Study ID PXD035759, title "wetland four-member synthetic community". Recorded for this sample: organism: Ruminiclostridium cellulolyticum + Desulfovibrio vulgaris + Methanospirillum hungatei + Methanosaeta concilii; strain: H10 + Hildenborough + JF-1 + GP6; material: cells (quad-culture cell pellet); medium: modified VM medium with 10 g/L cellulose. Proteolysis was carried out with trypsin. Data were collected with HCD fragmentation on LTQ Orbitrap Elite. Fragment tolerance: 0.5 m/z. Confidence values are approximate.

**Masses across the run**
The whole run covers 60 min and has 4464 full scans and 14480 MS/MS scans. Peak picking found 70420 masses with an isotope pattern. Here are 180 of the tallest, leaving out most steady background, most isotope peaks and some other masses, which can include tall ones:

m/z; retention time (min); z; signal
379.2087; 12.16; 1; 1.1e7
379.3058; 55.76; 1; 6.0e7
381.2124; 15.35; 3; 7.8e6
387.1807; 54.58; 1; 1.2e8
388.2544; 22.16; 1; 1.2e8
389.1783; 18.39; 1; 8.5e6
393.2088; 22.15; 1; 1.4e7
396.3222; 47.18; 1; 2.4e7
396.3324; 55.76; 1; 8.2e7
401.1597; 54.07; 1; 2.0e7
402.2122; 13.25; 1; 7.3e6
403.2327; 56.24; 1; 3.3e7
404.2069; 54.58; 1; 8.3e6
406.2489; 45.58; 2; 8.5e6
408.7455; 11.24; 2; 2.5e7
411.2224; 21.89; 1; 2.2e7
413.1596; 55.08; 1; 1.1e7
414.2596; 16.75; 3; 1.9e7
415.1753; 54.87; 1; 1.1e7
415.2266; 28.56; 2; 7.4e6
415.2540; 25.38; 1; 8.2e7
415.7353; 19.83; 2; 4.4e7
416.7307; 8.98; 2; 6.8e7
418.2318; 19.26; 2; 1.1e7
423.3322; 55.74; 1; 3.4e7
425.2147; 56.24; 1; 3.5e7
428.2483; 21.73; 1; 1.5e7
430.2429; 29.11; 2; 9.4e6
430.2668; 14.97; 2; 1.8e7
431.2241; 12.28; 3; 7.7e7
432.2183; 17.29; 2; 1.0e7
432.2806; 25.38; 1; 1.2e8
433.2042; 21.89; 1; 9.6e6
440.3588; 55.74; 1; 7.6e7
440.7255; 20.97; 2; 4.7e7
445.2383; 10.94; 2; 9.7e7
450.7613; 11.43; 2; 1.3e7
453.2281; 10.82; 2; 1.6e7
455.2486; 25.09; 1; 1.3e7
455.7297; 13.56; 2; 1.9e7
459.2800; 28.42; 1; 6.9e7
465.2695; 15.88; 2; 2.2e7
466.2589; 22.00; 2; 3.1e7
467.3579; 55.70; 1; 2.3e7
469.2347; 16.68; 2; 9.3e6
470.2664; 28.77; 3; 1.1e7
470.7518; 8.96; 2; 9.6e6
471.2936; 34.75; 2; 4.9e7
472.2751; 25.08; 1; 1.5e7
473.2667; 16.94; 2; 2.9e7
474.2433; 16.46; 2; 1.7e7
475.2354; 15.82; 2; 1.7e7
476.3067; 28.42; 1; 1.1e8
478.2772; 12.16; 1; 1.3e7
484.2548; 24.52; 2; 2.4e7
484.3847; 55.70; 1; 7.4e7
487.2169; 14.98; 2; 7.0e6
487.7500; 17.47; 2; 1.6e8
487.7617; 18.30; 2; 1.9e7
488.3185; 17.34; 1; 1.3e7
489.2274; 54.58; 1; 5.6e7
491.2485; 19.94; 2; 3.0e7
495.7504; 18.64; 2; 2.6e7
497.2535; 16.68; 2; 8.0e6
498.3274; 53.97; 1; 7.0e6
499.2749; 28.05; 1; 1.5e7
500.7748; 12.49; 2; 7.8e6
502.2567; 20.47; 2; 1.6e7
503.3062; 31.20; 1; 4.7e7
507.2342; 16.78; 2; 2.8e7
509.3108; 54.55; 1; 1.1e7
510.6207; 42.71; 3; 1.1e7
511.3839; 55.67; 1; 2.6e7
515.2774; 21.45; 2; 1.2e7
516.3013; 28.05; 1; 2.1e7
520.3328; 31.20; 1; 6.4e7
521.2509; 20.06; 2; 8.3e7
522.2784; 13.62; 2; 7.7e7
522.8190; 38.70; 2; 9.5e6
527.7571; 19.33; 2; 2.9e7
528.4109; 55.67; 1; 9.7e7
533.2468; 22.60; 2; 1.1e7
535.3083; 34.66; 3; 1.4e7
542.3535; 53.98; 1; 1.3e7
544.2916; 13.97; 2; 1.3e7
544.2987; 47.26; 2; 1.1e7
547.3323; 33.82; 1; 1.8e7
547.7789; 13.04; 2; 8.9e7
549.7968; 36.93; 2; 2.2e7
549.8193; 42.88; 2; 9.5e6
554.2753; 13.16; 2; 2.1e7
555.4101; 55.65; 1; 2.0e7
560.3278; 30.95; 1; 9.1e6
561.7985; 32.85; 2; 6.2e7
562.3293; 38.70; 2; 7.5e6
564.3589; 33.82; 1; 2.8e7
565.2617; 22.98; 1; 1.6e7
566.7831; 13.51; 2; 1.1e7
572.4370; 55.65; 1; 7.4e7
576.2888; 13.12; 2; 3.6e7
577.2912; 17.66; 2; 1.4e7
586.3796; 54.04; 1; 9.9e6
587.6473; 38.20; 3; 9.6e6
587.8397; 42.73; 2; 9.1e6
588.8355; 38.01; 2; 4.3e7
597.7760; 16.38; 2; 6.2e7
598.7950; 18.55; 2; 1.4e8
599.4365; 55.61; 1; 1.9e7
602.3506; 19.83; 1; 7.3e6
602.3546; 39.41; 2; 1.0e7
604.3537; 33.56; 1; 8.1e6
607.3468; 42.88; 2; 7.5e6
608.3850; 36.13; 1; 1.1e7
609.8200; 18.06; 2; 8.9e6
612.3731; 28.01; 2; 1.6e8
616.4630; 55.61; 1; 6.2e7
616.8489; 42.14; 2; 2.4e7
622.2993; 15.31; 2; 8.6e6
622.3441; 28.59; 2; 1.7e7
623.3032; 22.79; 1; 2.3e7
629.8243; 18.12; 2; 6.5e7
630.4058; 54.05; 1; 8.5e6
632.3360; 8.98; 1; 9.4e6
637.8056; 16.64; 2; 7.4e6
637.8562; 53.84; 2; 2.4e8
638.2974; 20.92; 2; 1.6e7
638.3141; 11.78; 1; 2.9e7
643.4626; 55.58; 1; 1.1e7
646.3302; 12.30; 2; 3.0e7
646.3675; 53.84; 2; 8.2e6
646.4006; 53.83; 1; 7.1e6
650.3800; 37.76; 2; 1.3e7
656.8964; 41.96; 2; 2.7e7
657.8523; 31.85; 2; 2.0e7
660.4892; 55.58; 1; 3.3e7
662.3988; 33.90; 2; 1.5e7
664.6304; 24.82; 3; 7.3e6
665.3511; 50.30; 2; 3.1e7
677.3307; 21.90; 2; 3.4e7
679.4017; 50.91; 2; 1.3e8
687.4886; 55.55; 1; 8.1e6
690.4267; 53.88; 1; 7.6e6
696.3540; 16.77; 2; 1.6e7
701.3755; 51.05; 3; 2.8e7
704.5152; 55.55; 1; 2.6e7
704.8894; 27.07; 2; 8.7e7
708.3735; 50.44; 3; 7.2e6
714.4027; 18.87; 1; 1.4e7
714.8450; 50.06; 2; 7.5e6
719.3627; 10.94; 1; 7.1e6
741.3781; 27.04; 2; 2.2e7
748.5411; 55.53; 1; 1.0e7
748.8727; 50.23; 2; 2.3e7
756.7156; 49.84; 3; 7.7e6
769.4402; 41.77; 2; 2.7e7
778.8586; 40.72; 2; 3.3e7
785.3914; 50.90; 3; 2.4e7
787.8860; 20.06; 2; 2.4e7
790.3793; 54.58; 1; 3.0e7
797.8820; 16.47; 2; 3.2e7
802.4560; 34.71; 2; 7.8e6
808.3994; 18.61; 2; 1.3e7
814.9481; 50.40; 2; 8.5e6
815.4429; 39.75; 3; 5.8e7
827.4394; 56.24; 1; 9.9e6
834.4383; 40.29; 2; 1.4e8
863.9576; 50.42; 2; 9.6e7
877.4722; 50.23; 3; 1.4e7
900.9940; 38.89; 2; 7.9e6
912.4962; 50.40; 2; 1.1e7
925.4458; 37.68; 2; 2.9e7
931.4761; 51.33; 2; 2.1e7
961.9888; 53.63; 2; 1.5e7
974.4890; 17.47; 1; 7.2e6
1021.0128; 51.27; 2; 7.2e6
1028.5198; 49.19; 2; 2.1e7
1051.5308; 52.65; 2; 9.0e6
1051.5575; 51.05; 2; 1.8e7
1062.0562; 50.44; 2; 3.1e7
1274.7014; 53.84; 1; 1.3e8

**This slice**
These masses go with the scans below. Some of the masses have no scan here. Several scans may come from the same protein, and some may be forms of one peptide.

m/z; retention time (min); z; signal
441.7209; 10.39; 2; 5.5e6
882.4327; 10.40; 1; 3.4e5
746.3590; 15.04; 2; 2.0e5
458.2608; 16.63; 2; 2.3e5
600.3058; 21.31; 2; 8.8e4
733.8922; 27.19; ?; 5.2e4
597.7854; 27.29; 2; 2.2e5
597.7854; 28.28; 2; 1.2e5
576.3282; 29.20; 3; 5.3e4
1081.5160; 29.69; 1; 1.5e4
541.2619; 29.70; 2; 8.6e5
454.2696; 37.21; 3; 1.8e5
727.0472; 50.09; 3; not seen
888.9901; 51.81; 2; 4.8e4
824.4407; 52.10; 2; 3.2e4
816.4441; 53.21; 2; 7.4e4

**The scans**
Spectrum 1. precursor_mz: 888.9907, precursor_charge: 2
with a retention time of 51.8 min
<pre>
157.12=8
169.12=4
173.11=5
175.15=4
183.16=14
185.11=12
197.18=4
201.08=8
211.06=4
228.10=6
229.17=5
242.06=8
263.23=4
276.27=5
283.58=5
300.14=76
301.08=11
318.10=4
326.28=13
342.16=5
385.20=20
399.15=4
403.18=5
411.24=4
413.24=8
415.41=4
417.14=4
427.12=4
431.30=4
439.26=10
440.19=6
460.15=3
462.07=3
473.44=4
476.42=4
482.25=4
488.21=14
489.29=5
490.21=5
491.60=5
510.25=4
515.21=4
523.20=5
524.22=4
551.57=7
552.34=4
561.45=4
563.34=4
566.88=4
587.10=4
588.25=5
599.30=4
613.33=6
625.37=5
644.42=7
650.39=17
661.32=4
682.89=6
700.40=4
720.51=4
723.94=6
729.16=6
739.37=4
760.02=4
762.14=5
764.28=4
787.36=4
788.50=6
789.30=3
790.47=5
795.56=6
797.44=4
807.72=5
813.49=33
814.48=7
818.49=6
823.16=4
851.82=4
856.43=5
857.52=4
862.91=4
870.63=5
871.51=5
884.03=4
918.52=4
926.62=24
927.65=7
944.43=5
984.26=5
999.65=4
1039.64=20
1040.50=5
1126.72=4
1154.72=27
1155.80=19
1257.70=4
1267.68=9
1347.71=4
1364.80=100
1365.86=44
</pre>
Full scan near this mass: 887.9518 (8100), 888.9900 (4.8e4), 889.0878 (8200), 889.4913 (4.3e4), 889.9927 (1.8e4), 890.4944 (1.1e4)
Peak identities: 175.15 [y_1 +R], 276.27 [y_2 +T], 476.42 [y_4 +SL], 563.34 [y_5 +S], 650.39 [y_6 +S], 813.49 [y_7 +Y], 926.62 [y_8 +I], 1039.64 [y_9 +I], 1154.72 [y_10 +D], 1267.68 [y_11 +I], 1364.80 [y_12 +P], 185.11 [b_2 +LA], 300.14 [b_3 +D], 413.24 [b_4 +L], 510.25 [b_5 +P], 720.51 [b_7-H2O], 385.20 [a_4], 482.25 [a_5], 157.12 [y_1-H2O or a_2], 814.48 [y_7 isotope], 927.65 [y_8 isotope], 1040.50 [y_9 isotope], 1155.80 [y_10 isotope], 1365.86 [y_12 isotope]
Sequence: LADLPIDIIYSSSLTR [very strong]
Source protein: Phosphoglycerate mutase (Ccel_0619, B8I776)

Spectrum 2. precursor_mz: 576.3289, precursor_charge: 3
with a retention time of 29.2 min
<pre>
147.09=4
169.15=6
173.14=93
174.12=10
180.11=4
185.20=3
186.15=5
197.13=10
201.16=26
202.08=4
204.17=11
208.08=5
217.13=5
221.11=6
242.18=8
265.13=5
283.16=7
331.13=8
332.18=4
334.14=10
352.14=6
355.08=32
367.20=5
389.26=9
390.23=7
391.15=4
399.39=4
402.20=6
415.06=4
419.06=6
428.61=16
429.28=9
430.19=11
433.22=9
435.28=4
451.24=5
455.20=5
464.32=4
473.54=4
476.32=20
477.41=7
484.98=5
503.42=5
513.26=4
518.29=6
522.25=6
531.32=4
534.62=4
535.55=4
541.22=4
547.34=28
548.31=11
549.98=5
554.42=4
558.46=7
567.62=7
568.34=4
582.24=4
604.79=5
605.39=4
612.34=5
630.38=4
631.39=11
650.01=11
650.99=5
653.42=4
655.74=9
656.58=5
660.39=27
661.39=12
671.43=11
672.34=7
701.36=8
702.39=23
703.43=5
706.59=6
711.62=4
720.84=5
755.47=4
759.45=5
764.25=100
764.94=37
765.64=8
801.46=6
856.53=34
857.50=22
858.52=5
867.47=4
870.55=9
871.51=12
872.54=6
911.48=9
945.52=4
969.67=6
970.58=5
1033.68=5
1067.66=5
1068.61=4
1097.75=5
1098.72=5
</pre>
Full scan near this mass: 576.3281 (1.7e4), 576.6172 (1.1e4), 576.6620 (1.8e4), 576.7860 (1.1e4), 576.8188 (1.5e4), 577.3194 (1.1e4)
Peak identities: 147.09 [y_1 +K], 204.17 [y_2 +G], 389.26 [y_5 +GGA], 476.32 [y_6 +S], 547.34 [y_7 +A], 660.39 [y_8 +I], 759.45 [y_9 +V], 856.53 [y_10 +P], 428.61 [y_10++], 969.67 [y_11 +I], 1097.75 [y_12 +K], 655.74 [y_14++ +NV], 764.25 [y_16++ +SE], 201.16 [b_2 +TV], 531.32 [b_5 +SEN], 630.38 [b_6 +V], 871.51 [b_8 +KI], 1067.66 [b_10 +PV], 513.26 [b_5-H2O], 612.34 [b_6-H2O], 173.14 [a_2], 477.41 [y_6 isotope], 548.31 [y_7 isotope], 661.39 [y_8 isotope], 857.50 [y_10 isotope], 872.54 [b_8 isotope], 970.58 [y_11 isotope], 1068.61 [b_10 isotope]
Sequence: TVSENVKIPVIASGGAGK [very strong]
Source protein: Imidazole glycerol phosphate synthase subunit HisF (hisF, B8I5V6)

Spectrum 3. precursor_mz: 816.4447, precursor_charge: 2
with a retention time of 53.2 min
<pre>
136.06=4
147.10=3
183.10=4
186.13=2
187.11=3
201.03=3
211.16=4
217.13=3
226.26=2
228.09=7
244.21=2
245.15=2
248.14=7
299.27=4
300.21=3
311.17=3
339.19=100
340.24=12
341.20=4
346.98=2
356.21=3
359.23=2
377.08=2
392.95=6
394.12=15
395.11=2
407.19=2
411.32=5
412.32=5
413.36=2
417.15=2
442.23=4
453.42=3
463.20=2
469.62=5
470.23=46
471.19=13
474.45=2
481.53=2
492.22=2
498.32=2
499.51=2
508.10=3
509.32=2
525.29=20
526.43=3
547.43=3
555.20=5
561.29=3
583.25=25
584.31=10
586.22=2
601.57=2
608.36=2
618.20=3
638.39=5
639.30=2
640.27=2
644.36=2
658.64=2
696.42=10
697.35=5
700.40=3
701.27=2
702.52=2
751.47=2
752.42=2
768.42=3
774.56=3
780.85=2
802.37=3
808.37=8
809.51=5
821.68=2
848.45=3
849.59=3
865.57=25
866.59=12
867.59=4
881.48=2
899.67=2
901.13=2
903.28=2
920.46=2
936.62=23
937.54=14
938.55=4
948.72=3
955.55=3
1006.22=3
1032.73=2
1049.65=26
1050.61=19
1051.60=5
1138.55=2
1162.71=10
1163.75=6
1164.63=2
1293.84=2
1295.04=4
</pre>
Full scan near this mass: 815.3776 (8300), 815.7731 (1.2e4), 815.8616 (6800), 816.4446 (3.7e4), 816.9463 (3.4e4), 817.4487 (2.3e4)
Peak identities: 147.10 [y_1 +K], 248.14 [y_2 +T], 411.32 [y_3 +Y], 525.29 [y_4 +N], 638.39 [y_5 +L], 751.47 [y_6 +L], 865.57 [y_8 +GG], 936.62 [y_9 +A], 1049.65 [y_10 +L], 1162.71 [y_11 +I], 1293.84 [y_12 +M], 211.16 [b_2 +[-17.0265]-QV], 339.19 [b_3 +Q], 470.23 [b_4 +M], 583.25 [b_5 +I], 696.42 [b_6 +L], 881.48 [b_9 +AGG], 848.45 [y_8-NH3], 183.10 [a_2], 311.17 [a_3], 442.23 [a_4], 136.06 [imm(Y)], 471.19 [b_4 isotope], 526.43 [y_4 isotope], 584.31 [b_5 isotope], 639.30 [y_5 isotope], 697.35 [b_6 isotope], 866.59 [y_8 isotope], 937.54 [y_9 isotope], 1050.61 [y_10 isotope], 1163.75 [y_11 isotope]
Sequence: [-17.0265]-QVQMILAGGLLNYTK [very strong]
Source protein: Aconitate hydratase (Ccel_2176, B8I485)

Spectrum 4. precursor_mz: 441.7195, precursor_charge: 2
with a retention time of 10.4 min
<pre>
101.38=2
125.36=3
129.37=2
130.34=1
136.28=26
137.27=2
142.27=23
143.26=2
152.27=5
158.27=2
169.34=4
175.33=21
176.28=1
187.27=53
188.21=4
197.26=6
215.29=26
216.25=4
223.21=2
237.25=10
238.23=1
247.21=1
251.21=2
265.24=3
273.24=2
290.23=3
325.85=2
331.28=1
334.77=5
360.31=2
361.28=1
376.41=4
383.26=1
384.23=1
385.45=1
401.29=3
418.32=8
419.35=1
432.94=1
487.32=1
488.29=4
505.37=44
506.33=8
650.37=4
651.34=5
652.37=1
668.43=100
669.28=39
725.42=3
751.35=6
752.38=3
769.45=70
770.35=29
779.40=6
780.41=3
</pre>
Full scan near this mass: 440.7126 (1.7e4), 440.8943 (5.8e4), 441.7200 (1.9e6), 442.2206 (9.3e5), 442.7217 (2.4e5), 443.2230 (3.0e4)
Peak identities: 175.33 [y_1 +R], 290.23 [y_2 +D], 418.32 [y_3 +Q], 505.37 [y_4 +S], 668.43 [y_5 +Y], 334.77 [y_5++], 769.45 [y_6 +T], 215.29 [b_2 +IT], 273.24 [y_2-NH3], 401.29 [y_3-NH3], 488.29 [y_4-NH3], 650.37 [y_5-H2O], 651.34 [y_5-NH3], 751.35 [y_6-H2O], 197.26 [b_2-H2O], 360.31 [b_3-H2O], 187.27 [a_2], 136.28 [imm(Y)], 419.35 [y_3 isotope], 506.33 [y_4 isotope], 652.37 [y_5-NH3 isotope], 669.28 [y_5 isotope], 770.35 [y_6 isotope]
Sequence: ITYSQDR [very strong]
Source protein: NUDIX hydrolase (Ccel_0179, B8I4L3)

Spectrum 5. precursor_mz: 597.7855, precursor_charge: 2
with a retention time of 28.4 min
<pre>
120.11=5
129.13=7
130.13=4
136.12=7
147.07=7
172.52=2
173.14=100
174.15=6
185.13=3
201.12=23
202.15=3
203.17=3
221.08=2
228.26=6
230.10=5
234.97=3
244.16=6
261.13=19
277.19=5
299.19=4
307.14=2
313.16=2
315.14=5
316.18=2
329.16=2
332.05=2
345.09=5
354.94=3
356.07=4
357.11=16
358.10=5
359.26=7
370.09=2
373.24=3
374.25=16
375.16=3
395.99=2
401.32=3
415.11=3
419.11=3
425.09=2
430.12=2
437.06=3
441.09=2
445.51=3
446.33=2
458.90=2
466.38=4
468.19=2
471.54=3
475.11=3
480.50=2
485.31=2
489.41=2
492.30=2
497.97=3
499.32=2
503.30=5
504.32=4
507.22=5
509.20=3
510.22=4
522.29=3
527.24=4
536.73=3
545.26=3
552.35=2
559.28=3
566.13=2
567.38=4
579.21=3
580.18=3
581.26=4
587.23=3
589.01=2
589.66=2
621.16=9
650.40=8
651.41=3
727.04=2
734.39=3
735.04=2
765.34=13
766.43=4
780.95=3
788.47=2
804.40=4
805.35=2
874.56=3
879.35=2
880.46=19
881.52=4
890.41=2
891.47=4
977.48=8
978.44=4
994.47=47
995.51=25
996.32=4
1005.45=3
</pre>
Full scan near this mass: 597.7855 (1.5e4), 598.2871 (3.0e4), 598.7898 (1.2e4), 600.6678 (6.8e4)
Peak identities: 147.07 [y_1 +K], 261.13 [y_2 +N], 374.25 [y_3 +I], 503.30 [y_4 +E], 650.40 [y_5 +F], 765.34 [y_6 +N[+0.9840]], 880.46 [y_7 +D], 994.47 [y_8 +N], 201.12 [b_2 +SL], 315.14 [b_3 +N], 430.12 [b_4 +D], 545.26 [b_5 +N[+0.9840]], 129.13 [y_1-H2O], 244.16 [y_2-NH3], 357.11 [y_3-NH3], 485.31 [y_4-H2O], 977.48 [y_8-NH3], 527.24 [b_5-H2O], 173.14 [a_2], 120.11 [imm(F)], 358.10 [y_3-NH3 isotope], 375.16 [y_3 isotope], 651.41 [y_5 isotope], 766.43 [y_6 isotope], 881.52 [y_7 isotope], 978.44 [y_8-NH3 isotope], 995.51 [y_8 isotope]
Sequence: SLNDN[+0.9840]FEINK [very strong]
Source protein: NUDIX hydrolase (Ccel_0179, B8I4L3)

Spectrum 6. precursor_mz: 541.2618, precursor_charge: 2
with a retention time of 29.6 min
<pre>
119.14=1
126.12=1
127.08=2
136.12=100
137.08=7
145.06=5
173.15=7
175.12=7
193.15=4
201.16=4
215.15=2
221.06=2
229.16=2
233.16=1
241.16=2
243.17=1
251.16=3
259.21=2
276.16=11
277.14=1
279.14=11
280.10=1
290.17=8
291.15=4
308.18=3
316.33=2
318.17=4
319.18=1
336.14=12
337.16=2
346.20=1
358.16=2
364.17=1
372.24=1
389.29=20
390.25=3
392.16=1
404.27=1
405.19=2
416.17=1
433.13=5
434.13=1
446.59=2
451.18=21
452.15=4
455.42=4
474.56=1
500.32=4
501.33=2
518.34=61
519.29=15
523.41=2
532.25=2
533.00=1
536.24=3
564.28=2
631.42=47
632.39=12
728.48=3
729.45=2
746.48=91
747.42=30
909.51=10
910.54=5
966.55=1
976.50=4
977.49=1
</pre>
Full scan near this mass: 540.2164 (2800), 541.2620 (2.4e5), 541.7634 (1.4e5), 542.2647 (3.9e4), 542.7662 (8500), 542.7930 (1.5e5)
Peak identities: 175.12 [y_1 +R], 276.16 [y_2 +T], 389.29 [y_3 +L], 518.34 [y_4 +E], 631.42 [y_5 +I], 746.48 [y_6 +D], 909.51 [y_7 +Y], 455.42 [y_7++], 173.15 [b_2 +DG], 336.14 [b_3 +Y], 451.18 [b_4 +D], 564.28 [b_5 +I], 259.21 [y_2-NH3], 500.32 [y_4-H2O], 728.48 [y_6-H2O], 318.17 [b_3-H2O], 433.13 [b_4-H2O], 145.06 [a_2], 308.18 [a_3], 536.24 [a_5], 532.25 [precursor-H2O++], 136.12 [imm(Y)], 390.25 [y_3 isotope], 434.13 [b_4-H2O isotope], 452.15 [b_4 isotope], 519.29 [y_4 isotope], 632.39 [y_5 isotope], 747.42 [y_6 isotope], 910.54 [y_7 isotope]
Sequence: DGYDIELTR [very strong]
Source protein: Imidazole glycerol phosphate synthase subunit HisF (hisF, B8I5V6)

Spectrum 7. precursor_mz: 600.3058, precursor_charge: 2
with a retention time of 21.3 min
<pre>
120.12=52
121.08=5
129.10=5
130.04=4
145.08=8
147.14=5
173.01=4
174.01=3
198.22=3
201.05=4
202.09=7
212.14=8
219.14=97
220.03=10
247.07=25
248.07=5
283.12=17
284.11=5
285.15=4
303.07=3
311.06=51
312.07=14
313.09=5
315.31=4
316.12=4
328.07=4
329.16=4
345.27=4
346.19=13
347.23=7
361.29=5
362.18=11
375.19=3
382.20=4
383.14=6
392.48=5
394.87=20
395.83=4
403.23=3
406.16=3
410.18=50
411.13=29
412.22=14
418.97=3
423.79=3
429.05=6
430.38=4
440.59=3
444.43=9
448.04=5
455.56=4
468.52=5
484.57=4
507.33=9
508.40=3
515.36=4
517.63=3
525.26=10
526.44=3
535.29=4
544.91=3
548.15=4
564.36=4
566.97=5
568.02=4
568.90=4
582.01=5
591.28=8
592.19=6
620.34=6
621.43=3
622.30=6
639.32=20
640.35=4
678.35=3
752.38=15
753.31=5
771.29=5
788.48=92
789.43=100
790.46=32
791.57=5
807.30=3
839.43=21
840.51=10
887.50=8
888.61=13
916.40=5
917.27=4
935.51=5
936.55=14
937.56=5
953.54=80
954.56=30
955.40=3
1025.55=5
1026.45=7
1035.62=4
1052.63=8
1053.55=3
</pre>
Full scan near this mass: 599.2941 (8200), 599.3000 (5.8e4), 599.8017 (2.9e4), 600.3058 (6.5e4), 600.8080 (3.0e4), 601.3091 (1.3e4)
Peak identities: 147.14 [y_1 +K], 362.18 [y_3 +NT], 525.26 [y_4 +Y], 639.32 [y_5 +N], 752.38 [y_6 +L], 839.43 [y_7 +S], 953.54 [y_8 +N], 1052.63 [y_9 +V], 247.07 [b_2 +FV], 361.29 [b_3 +N], 129.10 [y_1-H2O], 507.33 [y_4-H2O], 622.30 [y_5-NH3], 219.14 [a_2], 1025.55 [a_9], 508.40 [y_4-H2O isotope], 526.44 [y_4 isotope], 640.35 [y_5 isotope], 753.31 [y_6 isotope], 840.51 [y_7 isotope], 954.56 [y_8 isotope]
Sequence: FVNSLNYNTK [very strong]
Source protein: ABC3 transporter permease protein domain-containing protein (Ccel_1152, B8I009)

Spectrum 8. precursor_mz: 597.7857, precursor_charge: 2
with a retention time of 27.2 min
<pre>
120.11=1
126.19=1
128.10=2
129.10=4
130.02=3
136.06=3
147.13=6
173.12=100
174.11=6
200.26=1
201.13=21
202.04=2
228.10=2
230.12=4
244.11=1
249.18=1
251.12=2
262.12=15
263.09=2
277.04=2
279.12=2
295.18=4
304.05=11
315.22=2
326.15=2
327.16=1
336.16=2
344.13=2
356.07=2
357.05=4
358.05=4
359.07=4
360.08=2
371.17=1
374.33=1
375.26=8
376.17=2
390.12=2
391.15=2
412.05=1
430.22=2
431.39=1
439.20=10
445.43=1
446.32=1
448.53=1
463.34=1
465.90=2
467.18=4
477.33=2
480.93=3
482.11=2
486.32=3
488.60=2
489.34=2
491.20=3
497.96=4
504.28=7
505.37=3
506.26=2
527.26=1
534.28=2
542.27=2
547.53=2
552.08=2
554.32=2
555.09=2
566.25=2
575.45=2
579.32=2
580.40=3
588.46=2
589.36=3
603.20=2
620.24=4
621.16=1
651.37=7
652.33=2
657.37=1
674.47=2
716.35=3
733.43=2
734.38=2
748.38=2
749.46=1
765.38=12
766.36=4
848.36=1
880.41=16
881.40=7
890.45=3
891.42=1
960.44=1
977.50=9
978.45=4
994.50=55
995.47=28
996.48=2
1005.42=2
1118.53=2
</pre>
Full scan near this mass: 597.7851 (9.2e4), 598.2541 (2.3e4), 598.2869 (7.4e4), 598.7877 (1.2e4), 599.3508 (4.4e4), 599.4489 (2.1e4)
The same precursor as scan 5. A modification may sit on another residue here, which would move the fragments between the two sites. The peaks in common include scan 5's b_2, b_3, y_1, y_6, y_7 and y_8.
Peak identities: 147.13 [y_1 +K], 262.12 [y_2 +N[+0.9840]], 375.26 [y_3 +I], 504.28 [y_4 +E], 651.37 [y_5 +F], 765.38 [y_6 +N], 880.41 [y_7 +D], 994.50 [y_8 +N], 201.13 [b_2 +SL], 315.22 [b_3 +N], 129.10 [y_1-H2O], 486.32 [y_4-H2O], 977.50 [y_8-NH3], 173.12 [a_2], 376.17 [y_3 isotope], 505.37 [y_4 isotope], 652.33 [y_5 isotope], 766.36 [y_6 isotope], 881.40 [y_7 isotope], 978.45 [y_8-NH3 isotope], 995.47 [y_8 isotope]
Sequence: SLNDNFEIN[+0.9840]K [very strong]
Source protein: NUDIX hydrolase (Ccel_0179, B8I4L3)

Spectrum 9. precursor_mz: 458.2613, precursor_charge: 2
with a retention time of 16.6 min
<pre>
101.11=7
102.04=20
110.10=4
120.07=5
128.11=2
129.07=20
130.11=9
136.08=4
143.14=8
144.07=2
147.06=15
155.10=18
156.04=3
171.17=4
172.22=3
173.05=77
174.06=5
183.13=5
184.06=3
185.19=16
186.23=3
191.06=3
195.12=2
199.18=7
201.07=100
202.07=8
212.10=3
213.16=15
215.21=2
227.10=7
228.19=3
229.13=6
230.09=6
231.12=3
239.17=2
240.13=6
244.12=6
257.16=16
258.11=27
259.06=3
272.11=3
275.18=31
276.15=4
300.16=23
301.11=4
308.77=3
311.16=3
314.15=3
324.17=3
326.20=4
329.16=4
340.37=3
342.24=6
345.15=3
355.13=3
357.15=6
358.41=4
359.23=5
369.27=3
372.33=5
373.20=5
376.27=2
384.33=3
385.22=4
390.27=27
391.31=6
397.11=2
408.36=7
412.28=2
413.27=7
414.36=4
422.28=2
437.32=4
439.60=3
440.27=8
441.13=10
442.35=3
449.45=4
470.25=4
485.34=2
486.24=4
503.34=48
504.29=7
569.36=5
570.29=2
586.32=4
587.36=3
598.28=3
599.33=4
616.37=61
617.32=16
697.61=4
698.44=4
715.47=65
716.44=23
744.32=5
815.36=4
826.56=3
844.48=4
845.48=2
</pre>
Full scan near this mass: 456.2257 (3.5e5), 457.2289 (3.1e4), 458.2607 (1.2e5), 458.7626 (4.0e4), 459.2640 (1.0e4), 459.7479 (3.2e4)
Peak identities: 147.06 [y_1 +K], 275.18 [y_2 +Q], 390.27 [y_3 +D], 503.34 [y_4 +L], 616.37 [y_5 +L], 715.47 [y_6 +V], 844.48 [y_7 +E], 201.07 [b_2 +AE], 300.16 [b_3 +V], 413.27 [b_4 +L], 129.07 [y_1-H2O], 257.16 [y_2-H2O], 258.11 [y_2-NH3], 486.24 [y_4-NH3], 599.33 [y_5-NH3], 183.13 [b_2-H2O], 173.05 [a_2], 391.31 [y_3 isotope], 504.29 [y_4 isotope], 617.32 [y_5 isotope], 716.44 [y_6 isotope], 845.48 [y_7 isotope]
Sequence: AEVLLDQK [very strong]
Source protein: Thermosome subunit gamma (thsC, F4BUS8, Methanothrix soehngenii)

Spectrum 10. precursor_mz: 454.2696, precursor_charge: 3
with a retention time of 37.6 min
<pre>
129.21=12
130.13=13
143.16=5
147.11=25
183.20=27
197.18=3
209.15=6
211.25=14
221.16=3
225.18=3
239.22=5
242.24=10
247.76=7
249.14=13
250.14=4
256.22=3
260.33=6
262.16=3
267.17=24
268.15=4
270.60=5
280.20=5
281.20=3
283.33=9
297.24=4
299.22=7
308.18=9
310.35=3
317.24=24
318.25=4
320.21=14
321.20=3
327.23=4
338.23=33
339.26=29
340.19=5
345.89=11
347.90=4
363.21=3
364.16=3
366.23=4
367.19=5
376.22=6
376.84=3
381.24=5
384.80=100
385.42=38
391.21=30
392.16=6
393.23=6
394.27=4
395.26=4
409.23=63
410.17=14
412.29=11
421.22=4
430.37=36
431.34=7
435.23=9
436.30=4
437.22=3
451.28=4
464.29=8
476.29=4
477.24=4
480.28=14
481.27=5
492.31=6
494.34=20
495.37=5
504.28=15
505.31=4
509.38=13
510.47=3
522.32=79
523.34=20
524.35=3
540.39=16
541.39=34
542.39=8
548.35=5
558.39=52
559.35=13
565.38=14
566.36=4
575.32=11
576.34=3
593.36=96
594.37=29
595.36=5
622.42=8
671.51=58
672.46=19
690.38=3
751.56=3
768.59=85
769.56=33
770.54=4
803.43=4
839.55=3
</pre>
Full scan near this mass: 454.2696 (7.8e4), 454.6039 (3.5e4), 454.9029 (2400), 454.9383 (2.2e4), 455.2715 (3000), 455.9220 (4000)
Peak identities: 147.11 [y_1 +K], 260.33 [y_2 +I], 317.24 [y_3 +G], 430.37 [y_4 +L], 558.39 [y_5 +Q], 671.51 [y_6 +L], 768.59 [y_7 +P], 384.80 [y_7++], 839.55 [y_8 +A], 267.17 [b_2 +EH], 338.23 [b_3 +A], 409.23 [b_4 +A], 522.32 [b_5 +L], 593.36 [b_6 +A], 297.24 [b_6++], 690.38 [b_7 +P], 345.89 [b_7++], 803.43 [b_8 +L], 129.21 [y_1-H2O], 130.13 [y_1-NH3], 242.24 [y_2-H2O], 299.22 [y_3-H2O], 540.39 [y_5-H2O], 541.39 [y_5-NH3], 249.14 [b_2-H2O], 320.21 [b_3-H2O], 391.21 [b_4-H2O], 504.28 [b_5-H2O], 575.32 [b_6-H2O], 494.34 [a_5], 392.16 [b_4-H2O isotope], 410.17 [b_4 isotope], 431.34 [y_4 isotope], 505.31 [b_5-H2O isotope], 523.34 [b_5 isotope], 559.35 [y_5 isotope], 576.34 [b_6-H2O isotope], 594.37 [b_6 isotope], 672.46 [y_6 isotope], 769.56 [y_7 isotope]
Sequence: EHAALAPLQLGIK [very strong]
Source protein: Aconitate hydratase (Ccel_2176, B8I485)

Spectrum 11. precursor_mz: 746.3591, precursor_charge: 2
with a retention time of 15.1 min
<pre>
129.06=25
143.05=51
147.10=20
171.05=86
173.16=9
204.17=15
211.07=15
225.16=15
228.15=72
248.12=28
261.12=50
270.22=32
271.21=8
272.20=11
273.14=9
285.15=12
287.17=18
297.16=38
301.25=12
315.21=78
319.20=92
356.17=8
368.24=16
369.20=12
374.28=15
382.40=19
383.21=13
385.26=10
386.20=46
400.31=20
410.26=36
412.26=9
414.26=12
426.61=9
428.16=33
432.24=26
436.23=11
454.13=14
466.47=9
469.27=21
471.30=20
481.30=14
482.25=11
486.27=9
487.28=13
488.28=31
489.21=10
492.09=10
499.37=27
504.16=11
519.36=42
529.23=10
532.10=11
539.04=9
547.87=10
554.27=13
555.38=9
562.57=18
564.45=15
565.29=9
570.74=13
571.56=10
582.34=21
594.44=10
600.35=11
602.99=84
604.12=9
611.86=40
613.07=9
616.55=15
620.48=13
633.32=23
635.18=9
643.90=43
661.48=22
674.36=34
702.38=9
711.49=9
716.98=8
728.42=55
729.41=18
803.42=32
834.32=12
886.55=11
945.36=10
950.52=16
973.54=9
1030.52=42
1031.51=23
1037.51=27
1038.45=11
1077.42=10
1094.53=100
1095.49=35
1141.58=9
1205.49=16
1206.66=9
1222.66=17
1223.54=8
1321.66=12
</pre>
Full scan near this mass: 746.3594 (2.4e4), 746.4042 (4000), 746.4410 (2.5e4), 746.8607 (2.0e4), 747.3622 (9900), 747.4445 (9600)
Peak identities: 147.10 [y_1 +K], 204.17 [y_2 +G], 261.12 [y_3 +G], 374.28 [y_4 +I], 488.28 [y_5 +N], 674.36 [y_7 +AD], 803.42 [y_8 +E], 950.52 [y_9 +M[+15.9949]], 1037.51 [y_10 +S], 519.36 [y_10++], 1094.53 [y_11 +G], 547.87 [y_11++], 1222.66 [y_12 +Q], 611.86 [y_12++], 1321.66 [y_13 +V], 661.48 [y_13++], 171.05 [b_2 +AV], 270.22 [b_3 +V], 356.17 [y_4-H2O], 471.30 [y_5-NH3], 1077.42 [y_11-NH3], 1205.49 [y_12-NH3], 143.05 [a_2], 489.21 [y_5 isotope], 1038.45 [y_10 isotope], 1095.49 [y_11 isotope], 1206.66 [y_12-NH3 isotope], 1223.54 [y_12 isotope]
Sequence: AVVQGSM[+15.9949]EADNIGGK [very strong]
Source protein: eCIS core domain-containing protein (Ccel_2196, B8I4N4)

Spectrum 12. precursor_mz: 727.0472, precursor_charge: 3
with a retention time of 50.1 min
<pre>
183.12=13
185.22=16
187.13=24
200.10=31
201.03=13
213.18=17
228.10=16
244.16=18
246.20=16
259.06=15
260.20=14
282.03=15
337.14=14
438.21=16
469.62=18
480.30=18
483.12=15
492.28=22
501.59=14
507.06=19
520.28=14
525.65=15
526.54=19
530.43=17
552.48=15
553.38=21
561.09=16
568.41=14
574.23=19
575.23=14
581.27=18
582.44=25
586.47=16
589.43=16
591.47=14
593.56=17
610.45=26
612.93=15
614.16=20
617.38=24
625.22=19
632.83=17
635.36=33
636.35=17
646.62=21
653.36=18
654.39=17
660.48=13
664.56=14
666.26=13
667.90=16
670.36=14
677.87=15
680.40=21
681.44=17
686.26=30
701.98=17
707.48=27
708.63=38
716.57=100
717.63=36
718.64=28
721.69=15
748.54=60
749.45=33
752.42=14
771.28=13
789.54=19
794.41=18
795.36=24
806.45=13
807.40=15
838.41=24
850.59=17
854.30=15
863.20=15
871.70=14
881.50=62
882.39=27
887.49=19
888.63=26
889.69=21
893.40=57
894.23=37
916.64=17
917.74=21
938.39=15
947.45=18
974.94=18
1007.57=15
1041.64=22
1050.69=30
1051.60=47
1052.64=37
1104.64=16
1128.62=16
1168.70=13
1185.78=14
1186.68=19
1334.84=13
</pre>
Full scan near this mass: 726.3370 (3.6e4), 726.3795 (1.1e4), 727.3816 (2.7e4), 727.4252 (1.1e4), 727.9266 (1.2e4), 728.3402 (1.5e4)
Peak identities: 480.30 [y_4], 581.27 [y_5 +T], 680.40 [y_6 +V], 794.41 [y_7 +N], 881.50 [y_8 +S], 1051.60 [y_10 +GI], 526.54 [y_10++], 1334.84 [y_13 +PSV], 667.90 [y_13++], 716.57 [y_14++ +P], 244.16 [b_2 +DK], 520.28 [b_4 +YL], 635.36 [b_5 +D], 748.54 [b_6 +I], 1128.62 [b_10], 1185.78 [b_11 +G], 593.56 [b_11++], 850.59 [b_16++], 200.10 [y_2-H2O], 617.38 [b_5-H2O], 636.35 [b_5 isotope], 749.45 [b_6 isotope], 882.39 [y_8 isotope], 1052.64 [y_10 isotope]
Sequence: DKYLDIPPSVGISNVTDFAK [very strong]
Source protein: eCIS core domain-containing protein (Ccel_2196, B8I4N4)

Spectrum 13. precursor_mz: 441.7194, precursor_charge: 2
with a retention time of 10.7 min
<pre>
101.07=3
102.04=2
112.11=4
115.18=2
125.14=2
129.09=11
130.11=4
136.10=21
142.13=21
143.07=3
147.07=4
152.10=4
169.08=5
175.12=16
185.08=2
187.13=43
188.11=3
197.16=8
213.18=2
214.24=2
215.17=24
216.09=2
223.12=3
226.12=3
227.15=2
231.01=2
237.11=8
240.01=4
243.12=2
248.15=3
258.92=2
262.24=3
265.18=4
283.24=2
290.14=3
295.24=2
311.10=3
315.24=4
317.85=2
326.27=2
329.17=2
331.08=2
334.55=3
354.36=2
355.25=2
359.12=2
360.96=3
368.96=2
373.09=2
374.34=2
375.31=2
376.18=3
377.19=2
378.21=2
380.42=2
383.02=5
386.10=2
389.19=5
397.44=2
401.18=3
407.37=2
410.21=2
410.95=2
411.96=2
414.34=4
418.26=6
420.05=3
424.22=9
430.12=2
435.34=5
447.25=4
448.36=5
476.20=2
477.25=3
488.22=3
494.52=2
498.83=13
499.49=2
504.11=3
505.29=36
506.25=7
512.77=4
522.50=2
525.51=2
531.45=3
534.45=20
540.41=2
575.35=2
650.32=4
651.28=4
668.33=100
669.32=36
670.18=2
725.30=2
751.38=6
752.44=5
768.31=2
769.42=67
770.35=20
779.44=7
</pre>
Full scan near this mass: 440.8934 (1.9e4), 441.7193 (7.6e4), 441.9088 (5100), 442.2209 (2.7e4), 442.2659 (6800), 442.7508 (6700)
Same precursor as scan 4 and at about the same time. The peaks in common include scan 4's b_2, y_1, y_2, y_3, y_4, y_5 and y_6.
Peak identities: 175.12 [y_1 +R], 290.14 [y_2 +D], 418.26 [y_3 +Q], 505.29 [y_4 +S], 668.33 [y_5 +Y], 769.42 [y_6 +T], 215.17 [b_2 +IT], 401.18 [y_3-NH3], 488.22 [y_4-NH3], 650.32 [y_5-H2O], 751.38 [y_6-H2O], 197.16 [b_2-H2O], 447.25 [b_4-H2O], 575.35 [b_5-H2O], 187.13 [a_2], 136.10 [imm(Y)], 506.25 [y_4 isotope], 669.32 [y_5 isotope], 770.35 [y_6 isotope]
Sequence: ITYSQDR [very strong]
Source protein: NUDIX hydrolase (Ccel_0179, B8I4L3)

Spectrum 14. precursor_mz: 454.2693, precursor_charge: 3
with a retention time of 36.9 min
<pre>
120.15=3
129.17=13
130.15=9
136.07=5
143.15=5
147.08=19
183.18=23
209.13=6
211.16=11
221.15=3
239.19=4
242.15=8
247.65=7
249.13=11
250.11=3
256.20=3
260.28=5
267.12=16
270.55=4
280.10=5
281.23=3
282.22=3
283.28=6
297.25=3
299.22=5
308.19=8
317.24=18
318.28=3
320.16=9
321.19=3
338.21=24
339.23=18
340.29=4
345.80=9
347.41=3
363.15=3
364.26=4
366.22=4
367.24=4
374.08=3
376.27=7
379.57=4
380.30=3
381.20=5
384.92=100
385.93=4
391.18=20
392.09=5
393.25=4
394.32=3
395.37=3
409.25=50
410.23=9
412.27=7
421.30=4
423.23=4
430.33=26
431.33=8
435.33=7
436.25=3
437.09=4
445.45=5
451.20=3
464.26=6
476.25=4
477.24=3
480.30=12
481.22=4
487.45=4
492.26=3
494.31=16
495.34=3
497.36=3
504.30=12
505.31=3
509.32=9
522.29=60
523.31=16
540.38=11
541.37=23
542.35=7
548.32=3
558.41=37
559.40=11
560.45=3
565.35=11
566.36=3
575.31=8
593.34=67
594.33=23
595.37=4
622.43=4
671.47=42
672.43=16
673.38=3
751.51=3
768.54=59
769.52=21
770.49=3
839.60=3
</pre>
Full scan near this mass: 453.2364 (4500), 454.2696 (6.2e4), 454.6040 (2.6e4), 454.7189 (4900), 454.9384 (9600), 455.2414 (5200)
Same precursor as scan 10. The peaks in common include that scan's y_2, y_3, y_4, y_5, y_6, y_7, y_7++ and y_8.
Peak identities: 147.08 [y_1 +K], 260.28 [y_2 +I], 317.24 [y_3 +G], 430.33 [y_4 +L], 558.41 [y_5 +Q], 671.47 [y_6 +L], 768.54 [y_7 +P], 384.92 [y_7++], 839.60 [y_8 +A], 267.12 [b_2 +EH], 338.21 [b_3 +A], 409.25 [b_4 +A], 522.29 [b_5 +L], 593.34 [b_6 +A], 345.80 [b_7++ +P], 129.17 [y_1-H2O], 540.38 [y_5-H2O], 541.37 [y_5-NH3], 249.13 [b_2-H2O], 320.16 [b_3-H2O], 391.18 [b_4-H2O], 504.30 [b_5-H2O], 575.31 [b_6-H2O], 494.31 [a_5], 392.09 [b_4-H2O isotope], 410.23 [b_4 isotope], 431.33 [y_4 isotope], 505.31 [b_5-H2O isotope], 523.31 [b_5 isotope], 559.40 [y_5 isotope], 594.33 [b_6 isotope], 672.43 [y_6 isotope], 769.52 [y_7 isotope]
Sequence: EHAALAPLQLGIK [very strong]
Source protein: Aconitate hydratase (Ccel_2176, B8I485)

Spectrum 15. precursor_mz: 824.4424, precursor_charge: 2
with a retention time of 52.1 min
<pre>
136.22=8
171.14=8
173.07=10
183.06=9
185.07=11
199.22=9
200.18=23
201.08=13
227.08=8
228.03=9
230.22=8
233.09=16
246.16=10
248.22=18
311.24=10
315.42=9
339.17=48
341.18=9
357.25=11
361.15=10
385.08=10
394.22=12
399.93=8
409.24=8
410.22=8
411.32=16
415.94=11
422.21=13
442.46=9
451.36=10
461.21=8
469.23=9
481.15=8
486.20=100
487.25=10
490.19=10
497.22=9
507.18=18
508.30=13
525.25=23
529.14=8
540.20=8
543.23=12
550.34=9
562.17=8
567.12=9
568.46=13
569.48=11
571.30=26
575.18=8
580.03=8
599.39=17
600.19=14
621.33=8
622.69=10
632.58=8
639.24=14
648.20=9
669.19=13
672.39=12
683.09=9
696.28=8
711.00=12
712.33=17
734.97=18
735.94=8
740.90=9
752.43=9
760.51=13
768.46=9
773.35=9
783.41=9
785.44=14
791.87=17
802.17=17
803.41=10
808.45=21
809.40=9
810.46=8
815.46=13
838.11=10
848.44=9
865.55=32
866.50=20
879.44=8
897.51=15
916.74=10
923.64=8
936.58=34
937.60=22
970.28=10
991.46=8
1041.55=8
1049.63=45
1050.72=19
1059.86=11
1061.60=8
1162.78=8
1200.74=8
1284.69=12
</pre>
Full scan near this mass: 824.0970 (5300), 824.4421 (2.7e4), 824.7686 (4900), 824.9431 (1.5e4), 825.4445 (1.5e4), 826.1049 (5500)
Compared with scan 3, this peptide measures about 16.00 Da heavier. The peaks in common include scan 3's b_3, y_2, y_3, y_4, y_8, y_9, y_10 and y_11. Moved by the same mass: that scan's b_4 to 486.20, b_5 to 599.39, b_6 to 712.33, b_9 to 897.51.
Peak identities: 248.22 [y_2 +TK], 411.32 [y_3 +Y], 525.25 [y_4 +N], 808.45 [y_7 +GLL], 865.55 [y_8 +G], 936.58 [y_9 +A], 1049.63 [y_10 +L], 1162.78 [y_11 +I], 339.17 [b_3 +[-17.0265]-QVQ], 486.20 [b_4 +M[+15.9949]], 599.39 [b_5 +I], 712.33 [b_6 +L], 783.41 [b_7 +A], 897.51 [b_9 +GG], 230.22 [y_2-H2O], 394.22 [y_3-NH3], 621.33 [y_5-NH3], 469.23 [b_4-NH3], 879.44 [b_9-H2O], 183.06 [a_2], 311.24 [a_3], 571.30 [a_5], 815.46 [precursor-H2O++], 136.22 [imm(Y)], 487.25 [b_4 isotope], 809.40 [y_7 isotope], 866.50 [y_8 isotope], 937.60 [y_9 isotope], 1050.72 [y_10 isotope]
Sequence: [-17.0265]-QVQM[+15.9949]ILAGGLLNYTK [very strong]
Source protein: Aconitate hydratase (Ccel_2176, B8I485)

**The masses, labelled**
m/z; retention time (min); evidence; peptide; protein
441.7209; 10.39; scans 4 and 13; ITYSQDR; NUDIX hydrolase (B8I4L3)
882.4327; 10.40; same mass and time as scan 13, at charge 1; ITYSQDR; NUDIX hydrolase (B8I4L3)
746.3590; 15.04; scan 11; AVVQGSM[+15.9949]EADNIGGK; eCIS core domain-containing protein (B8I4N4)
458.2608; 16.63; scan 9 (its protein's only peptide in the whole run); AEVLLDQK; thsC (rests on one peptide)
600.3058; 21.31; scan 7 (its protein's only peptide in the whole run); FVNSLNYNTK; ABC3 transporter permease protein domain-containing protein (B8I009) (rests on one peptide)
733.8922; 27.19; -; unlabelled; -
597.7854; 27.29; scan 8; SLNDNFEIN[+0.9840]K; NUDIX hydrolase (B8I4L3)
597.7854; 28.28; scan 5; SLNDN[+0.9840]FEINK; NUDIX hydrolase (B8I4L3)
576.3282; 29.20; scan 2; TVSENVKIPVIASGGAGK; hisF
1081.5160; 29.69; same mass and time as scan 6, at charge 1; DGYDIELTR; hisF
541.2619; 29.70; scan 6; DGYDIELTR; hisF
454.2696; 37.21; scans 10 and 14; EHAALAPLQLGIK; Aconitate hydratase (B8I485)
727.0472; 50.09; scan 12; DKYLDIPPSVGISNVTDFAK; eCIS core domain-containing protein (B8I4N4)
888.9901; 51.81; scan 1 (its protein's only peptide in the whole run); LADLPIDIIYSSSLTR; Phosphoglycerate mutase (B8I776) (rests on one peptide)
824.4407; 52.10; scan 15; [-17.0265]-QVQM[+15.9949]ILAGGLLNYTK; Aconitate hydratase (B8I485)
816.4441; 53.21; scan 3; [-17.0265]-QVQMILAGGLLNYTK; Aconitate hydratase (B8I485)

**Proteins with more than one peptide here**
- Scans 2 and 6: 2 peptides of Imidazole glycerol phosphate synthase subunit HisF (hisF, B8I5V6). These scans cover residues 182-208 of its 253 residues.
- Scans 3, 10, 14 and 15: 2 peptides of Aconitate hydratase (Ccel_2176, B8I485). These scans cover residues 536-548 and 624-638 of its 642 residues.
- Scans 4, 5, 8 and 13: 2 peptides of NUDIX hydrolase (Ccel_0179, B8I4L3). These scans cover residues 89-98 and 117-123 of its 137 residues.
- Scans 11 and 12: 2 peptides of eCIS core domain-containing protein (Ccel_2196, B8I4N4). These scans cover residues 236-250 and 402-421 of its 577 residues.